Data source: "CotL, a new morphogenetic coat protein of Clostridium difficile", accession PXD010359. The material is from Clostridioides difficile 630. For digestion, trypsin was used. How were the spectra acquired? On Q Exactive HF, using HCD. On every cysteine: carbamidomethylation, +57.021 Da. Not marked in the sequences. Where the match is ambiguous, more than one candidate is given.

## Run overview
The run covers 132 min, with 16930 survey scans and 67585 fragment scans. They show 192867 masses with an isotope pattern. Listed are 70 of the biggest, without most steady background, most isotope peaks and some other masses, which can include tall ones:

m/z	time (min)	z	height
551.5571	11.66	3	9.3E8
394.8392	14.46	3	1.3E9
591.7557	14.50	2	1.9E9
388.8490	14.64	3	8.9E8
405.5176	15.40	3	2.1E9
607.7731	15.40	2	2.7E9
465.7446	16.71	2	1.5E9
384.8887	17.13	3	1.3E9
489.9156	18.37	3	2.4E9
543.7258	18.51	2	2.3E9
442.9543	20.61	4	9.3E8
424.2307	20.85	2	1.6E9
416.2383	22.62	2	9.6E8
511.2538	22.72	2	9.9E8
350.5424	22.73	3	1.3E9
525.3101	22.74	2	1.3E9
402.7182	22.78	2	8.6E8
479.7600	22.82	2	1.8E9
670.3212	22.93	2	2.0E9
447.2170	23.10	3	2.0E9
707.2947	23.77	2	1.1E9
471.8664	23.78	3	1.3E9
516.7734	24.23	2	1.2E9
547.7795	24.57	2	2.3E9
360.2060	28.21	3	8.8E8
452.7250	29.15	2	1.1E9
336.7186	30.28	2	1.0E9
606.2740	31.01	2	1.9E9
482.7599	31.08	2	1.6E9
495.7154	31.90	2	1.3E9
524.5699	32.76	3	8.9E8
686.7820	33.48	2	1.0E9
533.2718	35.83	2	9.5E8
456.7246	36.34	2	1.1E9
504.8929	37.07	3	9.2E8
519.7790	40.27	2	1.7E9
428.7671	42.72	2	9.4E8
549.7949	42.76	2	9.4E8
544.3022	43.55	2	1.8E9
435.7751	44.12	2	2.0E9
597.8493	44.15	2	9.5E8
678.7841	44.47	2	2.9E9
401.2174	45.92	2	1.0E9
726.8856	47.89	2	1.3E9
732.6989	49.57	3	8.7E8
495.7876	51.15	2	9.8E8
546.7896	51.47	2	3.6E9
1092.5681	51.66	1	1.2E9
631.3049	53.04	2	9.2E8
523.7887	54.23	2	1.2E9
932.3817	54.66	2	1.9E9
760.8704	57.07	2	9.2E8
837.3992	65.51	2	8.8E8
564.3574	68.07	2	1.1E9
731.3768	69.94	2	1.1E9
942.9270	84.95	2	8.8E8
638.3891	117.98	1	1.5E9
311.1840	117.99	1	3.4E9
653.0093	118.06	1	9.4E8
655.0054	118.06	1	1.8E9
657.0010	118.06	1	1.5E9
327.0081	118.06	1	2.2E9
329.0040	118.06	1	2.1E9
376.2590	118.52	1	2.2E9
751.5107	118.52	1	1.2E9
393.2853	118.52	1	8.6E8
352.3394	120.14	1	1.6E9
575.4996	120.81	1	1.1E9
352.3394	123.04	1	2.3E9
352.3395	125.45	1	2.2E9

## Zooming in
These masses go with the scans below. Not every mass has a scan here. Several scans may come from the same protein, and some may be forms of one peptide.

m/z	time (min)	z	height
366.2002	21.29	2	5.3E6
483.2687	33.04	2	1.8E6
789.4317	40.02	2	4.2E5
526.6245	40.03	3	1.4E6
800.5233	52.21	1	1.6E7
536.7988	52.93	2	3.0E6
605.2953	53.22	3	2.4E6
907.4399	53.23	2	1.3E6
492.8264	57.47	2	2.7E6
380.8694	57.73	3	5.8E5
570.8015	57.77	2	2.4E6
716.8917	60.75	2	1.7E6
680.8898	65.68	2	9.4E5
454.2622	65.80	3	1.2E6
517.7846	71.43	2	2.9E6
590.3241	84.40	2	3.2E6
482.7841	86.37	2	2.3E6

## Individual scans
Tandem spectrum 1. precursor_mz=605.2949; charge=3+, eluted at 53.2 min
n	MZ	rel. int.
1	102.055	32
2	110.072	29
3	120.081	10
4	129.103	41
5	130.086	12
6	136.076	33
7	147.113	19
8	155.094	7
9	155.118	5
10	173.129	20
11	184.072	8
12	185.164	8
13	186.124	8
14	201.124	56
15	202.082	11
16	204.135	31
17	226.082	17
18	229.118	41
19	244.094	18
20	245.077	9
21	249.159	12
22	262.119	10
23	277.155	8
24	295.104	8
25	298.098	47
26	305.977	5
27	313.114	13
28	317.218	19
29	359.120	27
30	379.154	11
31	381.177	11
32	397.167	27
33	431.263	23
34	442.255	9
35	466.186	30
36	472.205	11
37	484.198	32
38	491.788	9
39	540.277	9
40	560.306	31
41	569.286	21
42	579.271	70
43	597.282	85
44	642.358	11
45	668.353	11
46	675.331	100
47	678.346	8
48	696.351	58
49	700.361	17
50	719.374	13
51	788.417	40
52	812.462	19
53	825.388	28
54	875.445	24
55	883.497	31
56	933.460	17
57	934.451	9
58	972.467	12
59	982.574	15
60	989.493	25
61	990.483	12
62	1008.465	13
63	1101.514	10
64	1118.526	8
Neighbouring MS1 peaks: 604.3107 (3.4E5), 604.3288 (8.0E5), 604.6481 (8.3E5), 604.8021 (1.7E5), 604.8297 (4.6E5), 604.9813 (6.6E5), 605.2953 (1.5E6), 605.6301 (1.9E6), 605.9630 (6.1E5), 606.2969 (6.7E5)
What each peak is: 102.055 Imm-E | 110.072 Imm-H | 129.103 y1-H2O | 130.086 y1-NH3 | 147.113 y1 | 173.129 internal SI-CO | 184.072 internal NS-H2O | 186.124 y2-H2O | 201.124 internal SI | 202.082 internal NS | 204.135 y2 | 226.082 internal EN-H2O | 229.118 internal VE | 244.094 internal EN | 245.077 internal DE | 298.098 b2 | 317.218 y3 | 359.120 internal DEN | 379.154 b3-H2O | 397.167 b3 | 431.263 y4 | 466.186 b4-H2O | 472.205 internal IDEN | 484.198 b4 | 560.306 y5 | 569.286 a5 | 579.271 b5-H2O | 597.282 b5 | 668.353 a6 | 675.331 y6 | 678.346 b6-H2O | 696.351 b6 | 700.361 y13-H2O++ | 788.417 y7 | 825.388 b7 | 875.445 y8 | 972.467 y9-NH3 | 989.493 y9 | 1008.465 b9-H2O | 1101.514 y10-NH3 | 1118.526 y10
Interpretation: HCVSIVENSIDENLGK (99%)
Protein: CRISPR-associated Cas3 family helicase (CD630_29780, Q184G8)

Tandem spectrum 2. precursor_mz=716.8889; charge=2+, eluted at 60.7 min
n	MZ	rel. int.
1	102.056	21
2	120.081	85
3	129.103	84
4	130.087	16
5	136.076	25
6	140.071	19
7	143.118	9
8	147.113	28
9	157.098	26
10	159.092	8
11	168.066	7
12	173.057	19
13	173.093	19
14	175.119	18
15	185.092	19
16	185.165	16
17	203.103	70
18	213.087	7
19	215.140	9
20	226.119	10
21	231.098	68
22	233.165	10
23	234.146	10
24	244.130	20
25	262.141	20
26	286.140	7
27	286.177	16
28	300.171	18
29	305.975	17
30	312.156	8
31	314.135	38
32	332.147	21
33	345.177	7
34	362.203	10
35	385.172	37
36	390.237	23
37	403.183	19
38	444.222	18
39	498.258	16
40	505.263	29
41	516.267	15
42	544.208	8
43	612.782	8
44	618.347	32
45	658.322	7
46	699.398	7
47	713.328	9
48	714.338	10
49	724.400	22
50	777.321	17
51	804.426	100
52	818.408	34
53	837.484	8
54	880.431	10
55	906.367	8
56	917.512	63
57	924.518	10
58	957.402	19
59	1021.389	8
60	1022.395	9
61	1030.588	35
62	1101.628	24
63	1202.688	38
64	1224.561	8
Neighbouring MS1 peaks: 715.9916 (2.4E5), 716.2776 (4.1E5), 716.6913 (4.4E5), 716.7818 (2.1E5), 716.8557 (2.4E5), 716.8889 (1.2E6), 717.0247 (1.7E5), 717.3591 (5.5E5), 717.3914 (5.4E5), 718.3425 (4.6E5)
What each peak is: 102.056 Imm-E | 129.103 y1-H2O | 130.087 y1-NH3 | 147.113 y1 | 159.092 Imm-W | 173.093 internal TA | 203.103 a2 | 213.087 b2-H2O | 231.098 b2 | 244.130 y2-H2O | 262.141 y2 | 286.177 internal TAL | 300.171 internal IW | 314.135 b3-H2O | 332.147 b3 | 385.172 b4-H2O | 390.237 y3 | 403.183 b4 | 498.258 b5-H2O | 505.263 y4 | 516.267 b5 | 618.347 y5 | 804.426 y6 | 917.512 y7 | 1030.588 y8 | 1101.628 y9 | 1202.688 y10
Interpretation: TETALIWIDKDK (99%)
Protein: CRISPR-associated Cas3 family helicase (CD630_29780, Q184G8)

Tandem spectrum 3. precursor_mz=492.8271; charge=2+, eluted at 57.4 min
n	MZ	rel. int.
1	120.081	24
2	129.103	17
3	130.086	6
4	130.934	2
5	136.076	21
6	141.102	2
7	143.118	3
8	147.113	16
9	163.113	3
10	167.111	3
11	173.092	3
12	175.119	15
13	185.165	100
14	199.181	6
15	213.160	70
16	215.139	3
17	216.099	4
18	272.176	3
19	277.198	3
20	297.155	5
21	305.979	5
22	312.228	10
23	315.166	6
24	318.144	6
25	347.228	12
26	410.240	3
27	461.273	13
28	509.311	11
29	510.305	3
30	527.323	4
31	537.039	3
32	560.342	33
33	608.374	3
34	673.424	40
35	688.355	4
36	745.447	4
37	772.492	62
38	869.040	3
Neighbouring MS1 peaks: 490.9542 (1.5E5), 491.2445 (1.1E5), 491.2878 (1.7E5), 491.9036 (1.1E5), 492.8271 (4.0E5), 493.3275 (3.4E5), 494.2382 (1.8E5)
What each peak is: 129.103 y1-H2O | 130.086 y1-NH3 | 147.113 y1 | 185.165 a2 | 213.160 b2 | 216.099 internal NT | 297.155 internal VNT-H2O | 312.228 b3 | 315.166 internal VNT | 347.228 y3 | 461.273 y4 | 560.342 y5 | 673.424 y6 | 772.492 y7
Interpretation: VLVIVNTVK (99%)
Protein: CRISPR-associated Cas3 family helicase (CD630_29780, Q184G8)

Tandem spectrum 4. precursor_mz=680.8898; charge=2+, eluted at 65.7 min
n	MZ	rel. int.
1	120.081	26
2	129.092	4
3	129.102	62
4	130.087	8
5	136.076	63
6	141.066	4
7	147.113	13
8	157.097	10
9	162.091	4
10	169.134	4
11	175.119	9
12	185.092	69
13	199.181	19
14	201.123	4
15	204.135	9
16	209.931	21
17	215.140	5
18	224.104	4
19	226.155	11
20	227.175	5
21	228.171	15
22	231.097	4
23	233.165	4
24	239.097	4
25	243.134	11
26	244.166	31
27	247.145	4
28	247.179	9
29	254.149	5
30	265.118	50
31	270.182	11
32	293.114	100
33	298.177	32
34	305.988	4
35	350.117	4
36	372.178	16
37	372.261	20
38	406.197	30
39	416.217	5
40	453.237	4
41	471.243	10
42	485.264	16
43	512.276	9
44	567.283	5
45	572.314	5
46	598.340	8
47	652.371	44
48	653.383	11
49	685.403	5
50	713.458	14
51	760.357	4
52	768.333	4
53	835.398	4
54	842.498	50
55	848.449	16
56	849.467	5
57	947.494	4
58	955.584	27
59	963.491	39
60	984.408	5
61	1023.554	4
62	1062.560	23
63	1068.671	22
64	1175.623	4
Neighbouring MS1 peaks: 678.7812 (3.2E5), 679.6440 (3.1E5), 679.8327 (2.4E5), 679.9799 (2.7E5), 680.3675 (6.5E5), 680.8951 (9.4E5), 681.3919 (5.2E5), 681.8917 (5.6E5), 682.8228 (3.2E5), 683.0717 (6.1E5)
What each peak is: 129.102 y1-H2O | 130.087 y1-NH3 | 136.076 Imm-Y | 147.113 y1 | 199.181 internal LI-CO | 215.140 internal EL-CO | 226.155 y2-H2O | 227.175 internal LI | 228.171 internal VK | 243.134 internal EL | 244.166 y2 | 265.118 a2 | 293.114 b2 | 372.178 internal IEE | 372.261 y3 | 406.197 b3 | 471.243 internal EEIV | 485.264 internal ELIE | 713.458 y6 | 842.498 y7 | 955.584 y8 | 1068.671 y9
Interpretation: YELIEEIVKPK (99%)
Protein: CRISPR-associated Cas3 family helicase (CD630_29780, Q184G8)

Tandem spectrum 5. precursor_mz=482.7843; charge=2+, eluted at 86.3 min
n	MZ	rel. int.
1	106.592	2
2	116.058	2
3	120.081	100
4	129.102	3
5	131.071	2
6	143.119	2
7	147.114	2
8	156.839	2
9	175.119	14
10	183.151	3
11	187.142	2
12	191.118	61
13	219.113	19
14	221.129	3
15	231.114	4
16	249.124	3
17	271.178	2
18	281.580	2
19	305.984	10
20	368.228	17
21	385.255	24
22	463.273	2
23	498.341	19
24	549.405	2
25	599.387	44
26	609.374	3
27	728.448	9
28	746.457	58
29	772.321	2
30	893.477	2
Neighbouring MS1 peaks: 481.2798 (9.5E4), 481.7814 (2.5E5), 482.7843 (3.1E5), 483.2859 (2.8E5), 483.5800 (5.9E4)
What each peak is: 120.081 Imm-F | 175.119 y1 | 191.118 a2 | 219.113 b2 | 221.129 internal FT-CO | 231.114 internal FT-H2O | 249.124 internal FT | 271.178 y2-NH3 | 368.228 y3-NH3 | 385.255 y3 | 498.341 y4 | 599.387 y5 | 728.448 y6-H2O | 746.457 y6
Interpretation: AFFTLPLR (99%)
Protein: CRISPR-associated Cas3 family helicase (CD630_29780, Q184G8)

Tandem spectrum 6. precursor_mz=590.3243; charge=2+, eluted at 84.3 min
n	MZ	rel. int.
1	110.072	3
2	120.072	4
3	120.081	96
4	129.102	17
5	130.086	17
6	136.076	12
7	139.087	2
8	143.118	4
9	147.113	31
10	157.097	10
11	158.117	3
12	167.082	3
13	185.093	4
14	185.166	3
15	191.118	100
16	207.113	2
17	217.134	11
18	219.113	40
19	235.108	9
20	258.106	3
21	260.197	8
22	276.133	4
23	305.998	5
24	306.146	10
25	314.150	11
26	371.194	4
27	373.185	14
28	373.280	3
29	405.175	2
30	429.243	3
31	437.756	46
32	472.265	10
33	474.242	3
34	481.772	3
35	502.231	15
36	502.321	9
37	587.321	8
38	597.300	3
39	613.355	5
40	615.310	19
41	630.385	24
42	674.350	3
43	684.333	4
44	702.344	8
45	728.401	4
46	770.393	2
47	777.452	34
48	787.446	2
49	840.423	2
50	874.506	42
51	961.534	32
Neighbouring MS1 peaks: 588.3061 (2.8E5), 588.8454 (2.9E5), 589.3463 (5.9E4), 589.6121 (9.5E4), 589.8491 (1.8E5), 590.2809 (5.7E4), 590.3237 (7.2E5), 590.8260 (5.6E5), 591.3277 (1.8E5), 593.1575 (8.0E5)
What each peak is: 120.081 Imm-F | 129.102 y1-H2O | 130.086 y1-NH3 | 147.113 y1 | 157.097 internal SP-CO | 167.082 internal SP-H2O | 185.093 internal SP | 191.118 a2 | 207.113 internal FS-CO | 219.113 b2 | 235.108 internal FS | 258.106 internal QE | 260.197 y2 | 276.133 internal FQ | 306.146 b3 | 371.194 internal QEL | 373.185 internal PFQ | 373.280 y3 | 405.175 internal FQE | 429.243 y7-NH3++ | 437.756 y7++ | 472.265 y8-H2O++ | 502.231 internal PFQE | 502.321 y4 | 613.355 y5-NH3 | 615.310 internal PFQEL | 630.385 y5 | 728.401 internal PFQELI | 777.452 y6 | 874.506 y7 | 961.534 y8
Interpretation: AFSPFQELIK (99%)
Protein: CRISPR-associated Cas3 family helicase (CD630_29780, Q184G8)

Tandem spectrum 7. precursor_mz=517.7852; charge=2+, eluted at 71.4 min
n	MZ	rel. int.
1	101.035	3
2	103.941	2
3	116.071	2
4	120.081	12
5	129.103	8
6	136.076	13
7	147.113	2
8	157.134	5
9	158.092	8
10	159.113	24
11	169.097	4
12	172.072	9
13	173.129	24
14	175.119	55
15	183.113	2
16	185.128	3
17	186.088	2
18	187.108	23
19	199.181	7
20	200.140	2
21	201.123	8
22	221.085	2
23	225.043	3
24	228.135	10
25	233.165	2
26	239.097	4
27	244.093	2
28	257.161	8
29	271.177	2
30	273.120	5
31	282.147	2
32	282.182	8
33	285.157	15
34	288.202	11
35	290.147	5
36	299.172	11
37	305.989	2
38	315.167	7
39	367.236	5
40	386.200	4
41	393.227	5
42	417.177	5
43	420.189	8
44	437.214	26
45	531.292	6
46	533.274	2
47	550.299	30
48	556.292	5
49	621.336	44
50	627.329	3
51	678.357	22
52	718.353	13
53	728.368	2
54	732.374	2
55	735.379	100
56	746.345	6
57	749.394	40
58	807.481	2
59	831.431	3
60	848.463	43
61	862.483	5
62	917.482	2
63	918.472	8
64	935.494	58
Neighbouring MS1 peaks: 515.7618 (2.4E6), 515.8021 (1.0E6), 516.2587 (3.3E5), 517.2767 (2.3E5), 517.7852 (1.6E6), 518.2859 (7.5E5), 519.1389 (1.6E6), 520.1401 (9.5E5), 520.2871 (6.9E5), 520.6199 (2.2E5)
What each peak is: 120.081 Imm-F | 157.134 internal AL-CO | 158.092 y1-NH3 | 159.113 a2 | 169.097 b2-H2O | 173.129 internal SI-CO | 175.119 y1 | 183.113 internal SI-H2O | 185.128 internal AL | 186.088 internal NA | 187.108 b2 | 200.140 internal IN-CO | 201.123 internal SI | 228.135 internal IN | 273.120 y2-NH3 | 282.182 b3-H2O | 290.147 y2 | 299.172 internal INA | 315.167 internal SIN | 420.189 y3-NH3 | 437.214 y3 | 533.274 y4-NH3 | 550.299 y4 | 621.336 y5 | 718.353 y6-NH3 | 735.379 y6 | 831.431 y7-NH3 | 848.463 y7 | 917.482 y8-H2O | 918.472 y8-NH3 | 935.494 y8
Interpretation: VSINALFDR (99%)
Protein: CRISPR-associated Cas3 family helicase (CD630_29780, Q184G8)

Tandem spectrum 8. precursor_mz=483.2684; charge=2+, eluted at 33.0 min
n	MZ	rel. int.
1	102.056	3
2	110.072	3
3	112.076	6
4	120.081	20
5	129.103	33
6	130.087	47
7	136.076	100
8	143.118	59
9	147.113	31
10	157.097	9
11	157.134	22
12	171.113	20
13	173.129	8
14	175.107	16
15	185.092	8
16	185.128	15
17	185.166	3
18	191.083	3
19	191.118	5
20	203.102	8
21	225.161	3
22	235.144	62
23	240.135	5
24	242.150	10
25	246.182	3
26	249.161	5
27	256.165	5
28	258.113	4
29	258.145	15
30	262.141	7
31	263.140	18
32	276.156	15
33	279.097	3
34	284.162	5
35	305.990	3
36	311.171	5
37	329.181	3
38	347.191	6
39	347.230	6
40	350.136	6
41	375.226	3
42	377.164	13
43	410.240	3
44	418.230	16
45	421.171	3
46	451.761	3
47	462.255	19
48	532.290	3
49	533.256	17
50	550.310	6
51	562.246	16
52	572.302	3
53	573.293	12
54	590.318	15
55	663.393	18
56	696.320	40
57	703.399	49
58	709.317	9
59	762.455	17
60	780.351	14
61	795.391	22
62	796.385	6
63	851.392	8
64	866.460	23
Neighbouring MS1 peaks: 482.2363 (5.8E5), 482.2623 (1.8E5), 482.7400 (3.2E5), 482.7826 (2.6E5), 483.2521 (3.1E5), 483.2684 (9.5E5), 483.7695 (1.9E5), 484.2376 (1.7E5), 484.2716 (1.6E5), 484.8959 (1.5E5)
What each peak is: 102.056 Imm-E | 129.103 y1-H2O | 130.087 y1-NH3 | 136.076 Imm-Y | 147.113 y1 | 235.144 a2 | 242.150 internal LQ | 258.145 y2-H2O | 263.140 b2 | 276.156 y2 | 311.171 internal LQS-H2O | 329.181 internal LQS | 375.226 y3 | 462.255 y4 | 572.302 y5-H2O | 590.318 y5 | 703.399 y6 | 866.460 y7
Interpretation: VYLQSVEK (99%)
Protein: CRISPR-associated Cas3 family helicase (CD630_29780, Q184G8)

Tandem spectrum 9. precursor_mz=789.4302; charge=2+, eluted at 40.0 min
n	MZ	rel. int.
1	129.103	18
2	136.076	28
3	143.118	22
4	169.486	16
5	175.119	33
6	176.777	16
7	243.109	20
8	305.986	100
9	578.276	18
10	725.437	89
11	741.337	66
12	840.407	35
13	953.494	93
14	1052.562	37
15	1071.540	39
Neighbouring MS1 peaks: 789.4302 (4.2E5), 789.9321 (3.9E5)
What each peak is: 136.076 Imm-Y | 143.118 a2 | 175.119 y1 | 243.109 internal NQ | 578.276 y4 | 741.337 y5 | 840.407 y6 | 953.494 y7 | 1052.562 y8
Interpretation: AVLNQVIVYHHER (99%)
Protein: CRISPR-associated Cas3 family helicase (CD630_29780, Q184G8)

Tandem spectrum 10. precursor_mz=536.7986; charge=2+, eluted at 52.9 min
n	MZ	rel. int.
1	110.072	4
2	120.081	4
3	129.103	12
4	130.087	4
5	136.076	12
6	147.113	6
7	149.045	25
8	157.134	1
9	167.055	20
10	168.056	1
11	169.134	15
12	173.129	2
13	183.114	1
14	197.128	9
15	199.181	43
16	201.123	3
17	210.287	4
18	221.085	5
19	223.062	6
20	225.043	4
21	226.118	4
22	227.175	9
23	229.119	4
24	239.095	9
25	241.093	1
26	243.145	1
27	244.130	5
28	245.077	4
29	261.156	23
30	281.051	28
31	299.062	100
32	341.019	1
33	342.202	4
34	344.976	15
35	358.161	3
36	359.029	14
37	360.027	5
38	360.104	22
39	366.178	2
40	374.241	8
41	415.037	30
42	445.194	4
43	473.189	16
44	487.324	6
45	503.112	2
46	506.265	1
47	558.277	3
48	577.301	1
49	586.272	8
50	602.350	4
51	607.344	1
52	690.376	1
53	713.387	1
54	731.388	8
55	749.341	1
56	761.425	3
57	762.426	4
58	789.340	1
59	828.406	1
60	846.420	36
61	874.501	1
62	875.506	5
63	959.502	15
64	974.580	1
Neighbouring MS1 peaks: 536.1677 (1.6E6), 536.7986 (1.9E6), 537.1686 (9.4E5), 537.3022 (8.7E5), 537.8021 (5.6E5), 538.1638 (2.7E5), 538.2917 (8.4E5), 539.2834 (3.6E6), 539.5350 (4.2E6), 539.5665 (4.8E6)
What each peak is: 129.103 y1-H2O | 130.087 y1-NH3 | 147.113 y1 | 199.181 a2 | 227.175 b2 | 243.145 y2-H2O | 244.130 y2-NH3 | 261.156 y2 | 342.202 b3 | 358.161 internal LDE | 360.104 internal DED | 374.241 y3 | 473.189 internal LDED | 487.324 y4 | 558.277 a5 | 586.272 b5 | 602.350 y5 | 713.387 y6-H2O | 731.388 y6 | 828.406 y7-H2O | 846.420 y7 | 959.502 y8
Interpretation: ILDEDLINK (99%)
Protein: CRISPR-associated Cas3 family helicase (CD630_29780, Q184G8)

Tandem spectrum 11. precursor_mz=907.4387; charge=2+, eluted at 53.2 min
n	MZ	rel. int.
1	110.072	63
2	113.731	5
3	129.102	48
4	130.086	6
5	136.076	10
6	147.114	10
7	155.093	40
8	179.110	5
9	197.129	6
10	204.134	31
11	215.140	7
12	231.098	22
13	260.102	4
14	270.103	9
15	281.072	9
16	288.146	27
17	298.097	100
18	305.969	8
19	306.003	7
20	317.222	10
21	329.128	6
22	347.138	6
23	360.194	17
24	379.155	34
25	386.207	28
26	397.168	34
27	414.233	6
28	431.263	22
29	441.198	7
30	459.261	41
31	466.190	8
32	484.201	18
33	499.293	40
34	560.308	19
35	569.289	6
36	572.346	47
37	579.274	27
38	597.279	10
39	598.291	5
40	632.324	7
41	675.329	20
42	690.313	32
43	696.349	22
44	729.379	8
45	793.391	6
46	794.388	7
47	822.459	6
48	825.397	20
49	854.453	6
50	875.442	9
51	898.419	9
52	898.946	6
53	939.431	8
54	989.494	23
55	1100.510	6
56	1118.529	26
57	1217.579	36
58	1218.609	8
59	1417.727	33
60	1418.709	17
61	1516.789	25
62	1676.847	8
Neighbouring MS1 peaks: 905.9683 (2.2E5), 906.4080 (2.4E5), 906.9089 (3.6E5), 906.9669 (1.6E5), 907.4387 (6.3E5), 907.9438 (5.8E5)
The same neutral mass as scan 1, at another charge and at about the same time. Recurring here: that scan's y2, y3, y4, y5, y6, y8, y9 and y10.
What each peak is: 110.072 Imm-H | 129.102 y1-H2O | 130.086 y1-NH3 | 147.114 y1 | 204.134 y2 | 270.103 a2 | 298.097 b2 | 317.222 y3 | 329.128 internal CVS-H2O | 347.138 internal CVS | 379.155 b3-H2O | 397.168 b3 | 414.233 y4-NH3 | 431.263 y4 | 466.190 b4-H2O | 484.201 b4 | 560.308 y5 | 569.289 a5 | 579.274 b5-H2O | 597.279 b5 | 675.329 y6 | 696.349 b6 | 825.397 b7 | 875.442 y8 | 898.419 precursor-H2O++ | 939.431 b8 | 989.494 y9 | 1100.510 y10-H2O | 1118.529 y10 | 1217.579 y11 | 1417.727 y13 | 1516.789 y14 | 1676.847 y15
Interpretation: HCVSIVENSIDENLGK (99%)
Protein: CRISPR-associated Cas3 family helicase (CD630_29780, Q184G8)

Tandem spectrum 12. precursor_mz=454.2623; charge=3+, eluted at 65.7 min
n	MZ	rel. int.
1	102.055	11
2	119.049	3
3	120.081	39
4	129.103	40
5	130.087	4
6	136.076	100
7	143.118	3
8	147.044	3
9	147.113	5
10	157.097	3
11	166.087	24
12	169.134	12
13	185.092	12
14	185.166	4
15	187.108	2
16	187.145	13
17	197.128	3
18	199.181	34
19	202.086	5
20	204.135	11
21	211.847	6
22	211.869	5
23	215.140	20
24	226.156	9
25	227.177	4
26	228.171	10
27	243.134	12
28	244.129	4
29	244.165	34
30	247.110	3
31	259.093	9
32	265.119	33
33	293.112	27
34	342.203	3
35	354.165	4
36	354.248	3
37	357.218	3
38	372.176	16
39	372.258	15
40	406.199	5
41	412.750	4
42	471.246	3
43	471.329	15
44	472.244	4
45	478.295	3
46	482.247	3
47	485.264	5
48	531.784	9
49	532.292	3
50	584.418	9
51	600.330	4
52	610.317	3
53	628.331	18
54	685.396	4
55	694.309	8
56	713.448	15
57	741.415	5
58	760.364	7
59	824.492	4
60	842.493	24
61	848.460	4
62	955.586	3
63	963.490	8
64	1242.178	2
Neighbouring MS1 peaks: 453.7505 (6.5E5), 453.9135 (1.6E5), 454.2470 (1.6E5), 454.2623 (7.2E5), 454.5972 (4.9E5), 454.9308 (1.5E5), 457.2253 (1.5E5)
Same neutral mass as scan 4, in a different charge state and at about the same time. Recurring here: scan 4's b2, b3, y1, y2, y3, y6, y7 and y8.
What each peak is: 102.055 Imm-E | 129.103 y1-H2O | 130.087 y1-NH3 | 136.076 Imm-Y | 147.113 y1 | 199.181 internal LI-CO | 215.140 internal EL-CO | 226.156 y2-H2O | 227.177 internal LI | 228.171 internal VK | 243.134 internal EL | 244.165 y2 | 259.093 internal EE | 265.119 a2 | 293.112 b2 | 342.203 internal EIV | 354.165 internal IEE-H2O | 354.248 y3-H2O | 372.176 internal IEE | 372.258 y3 | 406.199 b3 | 412.750 y7-H2O++ | 471.246 internal EEIV | 471.329 y4 | 478.295 y8++ | 584.418 y5 | 713.448 y6 | 824.492 y7-H2O | 842.493 y7 | 955.586 y8
Interpretation: YELIEEIVKPK (99%)
Protein: CRISPR-associated Cas3 family helicase (CD630_29780, Q184G8)

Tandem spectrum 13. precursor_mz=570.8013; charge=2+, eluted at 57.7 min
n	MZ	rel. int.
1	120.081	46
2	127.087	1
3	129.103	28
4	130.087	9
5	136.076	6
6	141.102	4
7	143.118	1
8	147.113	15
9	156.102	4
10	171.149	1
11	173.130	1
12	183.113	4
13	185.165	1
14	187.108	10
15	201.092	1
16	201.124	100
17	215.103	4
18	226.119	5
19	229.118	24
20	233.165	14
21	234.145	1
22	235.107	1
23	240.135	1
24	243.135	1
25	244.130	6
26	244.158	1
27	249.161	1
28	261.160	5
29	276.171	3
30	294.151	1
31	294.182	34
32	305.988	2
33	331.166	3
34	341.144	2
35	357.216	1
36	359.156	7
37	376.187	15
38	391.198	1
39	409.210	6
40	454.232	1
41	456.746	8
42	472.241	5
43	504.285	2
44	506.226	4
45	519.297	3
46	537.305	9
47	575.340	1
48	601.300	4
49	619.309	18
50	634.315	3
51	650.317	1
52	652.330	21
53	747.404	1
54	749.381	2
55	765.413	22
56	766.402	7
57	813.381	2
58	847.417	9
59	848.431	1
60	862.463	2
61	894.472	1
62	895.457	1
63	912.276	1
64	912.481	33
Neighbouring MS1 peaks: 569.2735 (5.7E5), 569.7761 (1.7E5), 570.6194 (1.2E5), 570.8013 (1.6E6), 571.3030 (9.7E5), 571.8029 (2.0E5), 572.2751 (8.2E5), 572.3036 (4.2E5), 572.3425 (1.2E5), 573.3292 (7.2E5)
What each peak is: 120.081 Imm-F | 129.103 y1-H2O | 130.087 y1-NH3 | 147.113 y1 | 201.124 a2 | 229.118 b2 | 233.165 internal IF-CO | 244.130 internal DK | 261.160 internal IF | 276.171 y2-H2O | 294.182 y2 | 357.216 internal IDK | 359.156 internal DKD | 376.187 b3 | 391.198 y3-H2O | 409.210 y3 | 456.746 y7++ | 472.241 internal IDKD | 504.285 y8-H2O++ | 506.226 internal DKDF | 519.297 y4-H2O | 537.305 y4 | 634.315 y5-H2O | 652.330 y5 | 747.404 y6-H2O | 765.413 y6 | 847.417 b7 | 894.472 y7-H2O | 895.457 y7-NH3 | 912.481 y7
Interpretation: DIFIDKDFK (99%)
Protein: CRISPR-associated Cas3 family helicase (CD630_29780, Q184G8)

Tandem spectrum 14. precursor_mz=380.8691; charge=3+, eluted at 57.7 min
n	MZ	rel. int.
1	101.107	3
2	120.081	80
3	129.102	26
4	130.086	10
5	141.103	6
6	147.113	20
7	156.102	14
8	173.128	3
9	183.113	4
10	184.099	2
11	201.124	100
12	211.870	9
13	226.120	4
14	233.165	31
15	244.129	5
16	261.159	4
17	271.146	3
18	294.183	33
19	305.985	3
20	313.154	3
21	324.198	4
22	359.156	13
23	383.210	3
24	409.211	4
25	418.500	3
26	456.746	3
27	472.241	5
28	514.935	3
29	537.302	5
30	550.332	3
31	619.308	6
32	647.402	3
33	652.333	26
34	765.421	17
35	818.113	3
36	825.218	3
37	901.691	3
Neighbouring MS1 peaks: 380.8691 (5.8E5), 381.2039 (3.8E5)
Same neutral mass as scan 13, in a different charge state and at about the same time. The peaks in common include scan 13's y1, y2, y3, y4, y5, y6 and y7++.
What each peak is: 101.107 Imm-K | 120.081 Imm-F | 129.102 y1-H2O | 130.086 y1-NH3 | 147.113 y1 | 201.124 a2 | 233.165 internal IF-CO | 244.129 internal DK | 261.159 internal IF | 294.183 y2 | 359.156 internal DKD | 383.210 y6++ | 409.211 y3 | 456.746 y7++ | 472.241 internal IDKD | 537.302 y4 | 652.333 y5 | 765.421 y6
Interpretation: DIFIDKDFK (99%)
Protein: CRISPR-associated Cas3 family helicase (CD630_29780, Q184G8)

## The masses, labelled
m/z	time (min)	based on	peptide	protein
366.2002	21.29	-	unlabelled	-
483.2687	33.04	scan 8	VYLQSVEK	CRISPR-associated Cas3 family helicase (Q184G8)
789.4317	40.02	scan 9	AVLNQVIVYHHER	CRISPR-associated Cas3 family helicase (Q184G8)
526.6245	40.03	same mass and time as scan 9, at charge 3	AVLNQVIVYHHER	CRISPR-associated Cas3 family helicase (Q184G8)
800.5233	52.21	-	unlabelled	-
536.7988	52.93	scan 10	ILDEDLINK	CRISPR-associated Cas3 family helicase (Q184G8)
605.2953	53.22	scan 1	HCVSIVENSIDENLGK	CRISPR-associated Cas3 family helicase (Q184G8)
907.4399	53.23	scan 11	HCVSIVENSIDENLGK	CRISPR-associated Cas3 family helicase (Q184G8)
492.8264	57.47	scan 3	VLVIVNTVK	CRISPR-associated Cas3 family helicase (Q184G8)
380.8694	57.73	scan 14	DIFIDKDFK	CRISPR-associated Cas3 family helicase (Q184G8)
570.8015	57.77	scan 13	DIFIDKDFK	CRISPR-associated Cas3 family helicase (Q184G8)
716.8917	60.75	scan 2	TETALIWIDKDK	CRISPR-associated Cas3 family helicase (Q184G8)
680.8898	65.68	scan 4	YELIEEIVKPK	CRISPR-associated Cas3 family helicase (Q184G8)
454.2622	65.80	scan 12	YELIEEIVKPK	CRISPR-associated Cas3 family helicase (Q184G8)
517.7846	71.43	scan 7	VSINALFDR	CRISPR-associated Cas3 family helicase (Q184G8)
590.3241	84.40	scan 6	AFSPFQELIK	CRISPR-associated Cas3 family helicase (Q184G8)
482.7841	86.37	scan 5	AFFTLPLR	CRISPR-associated Cas3 family helicase (Q184G8)

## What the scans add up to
- Scans 1, 2, 3, 4, 5, 6, 7, 8, 9, 10, 11, 12, 13 and 14: 11 peptides of CRISPR-associated Cas3 family helicase (CD630_29780, Q184G8). These scans cover residues 61-70, 115-136, 142-150, 172-179, 260-288, 433-448, 458-466 and 472-482 of its 773 residues.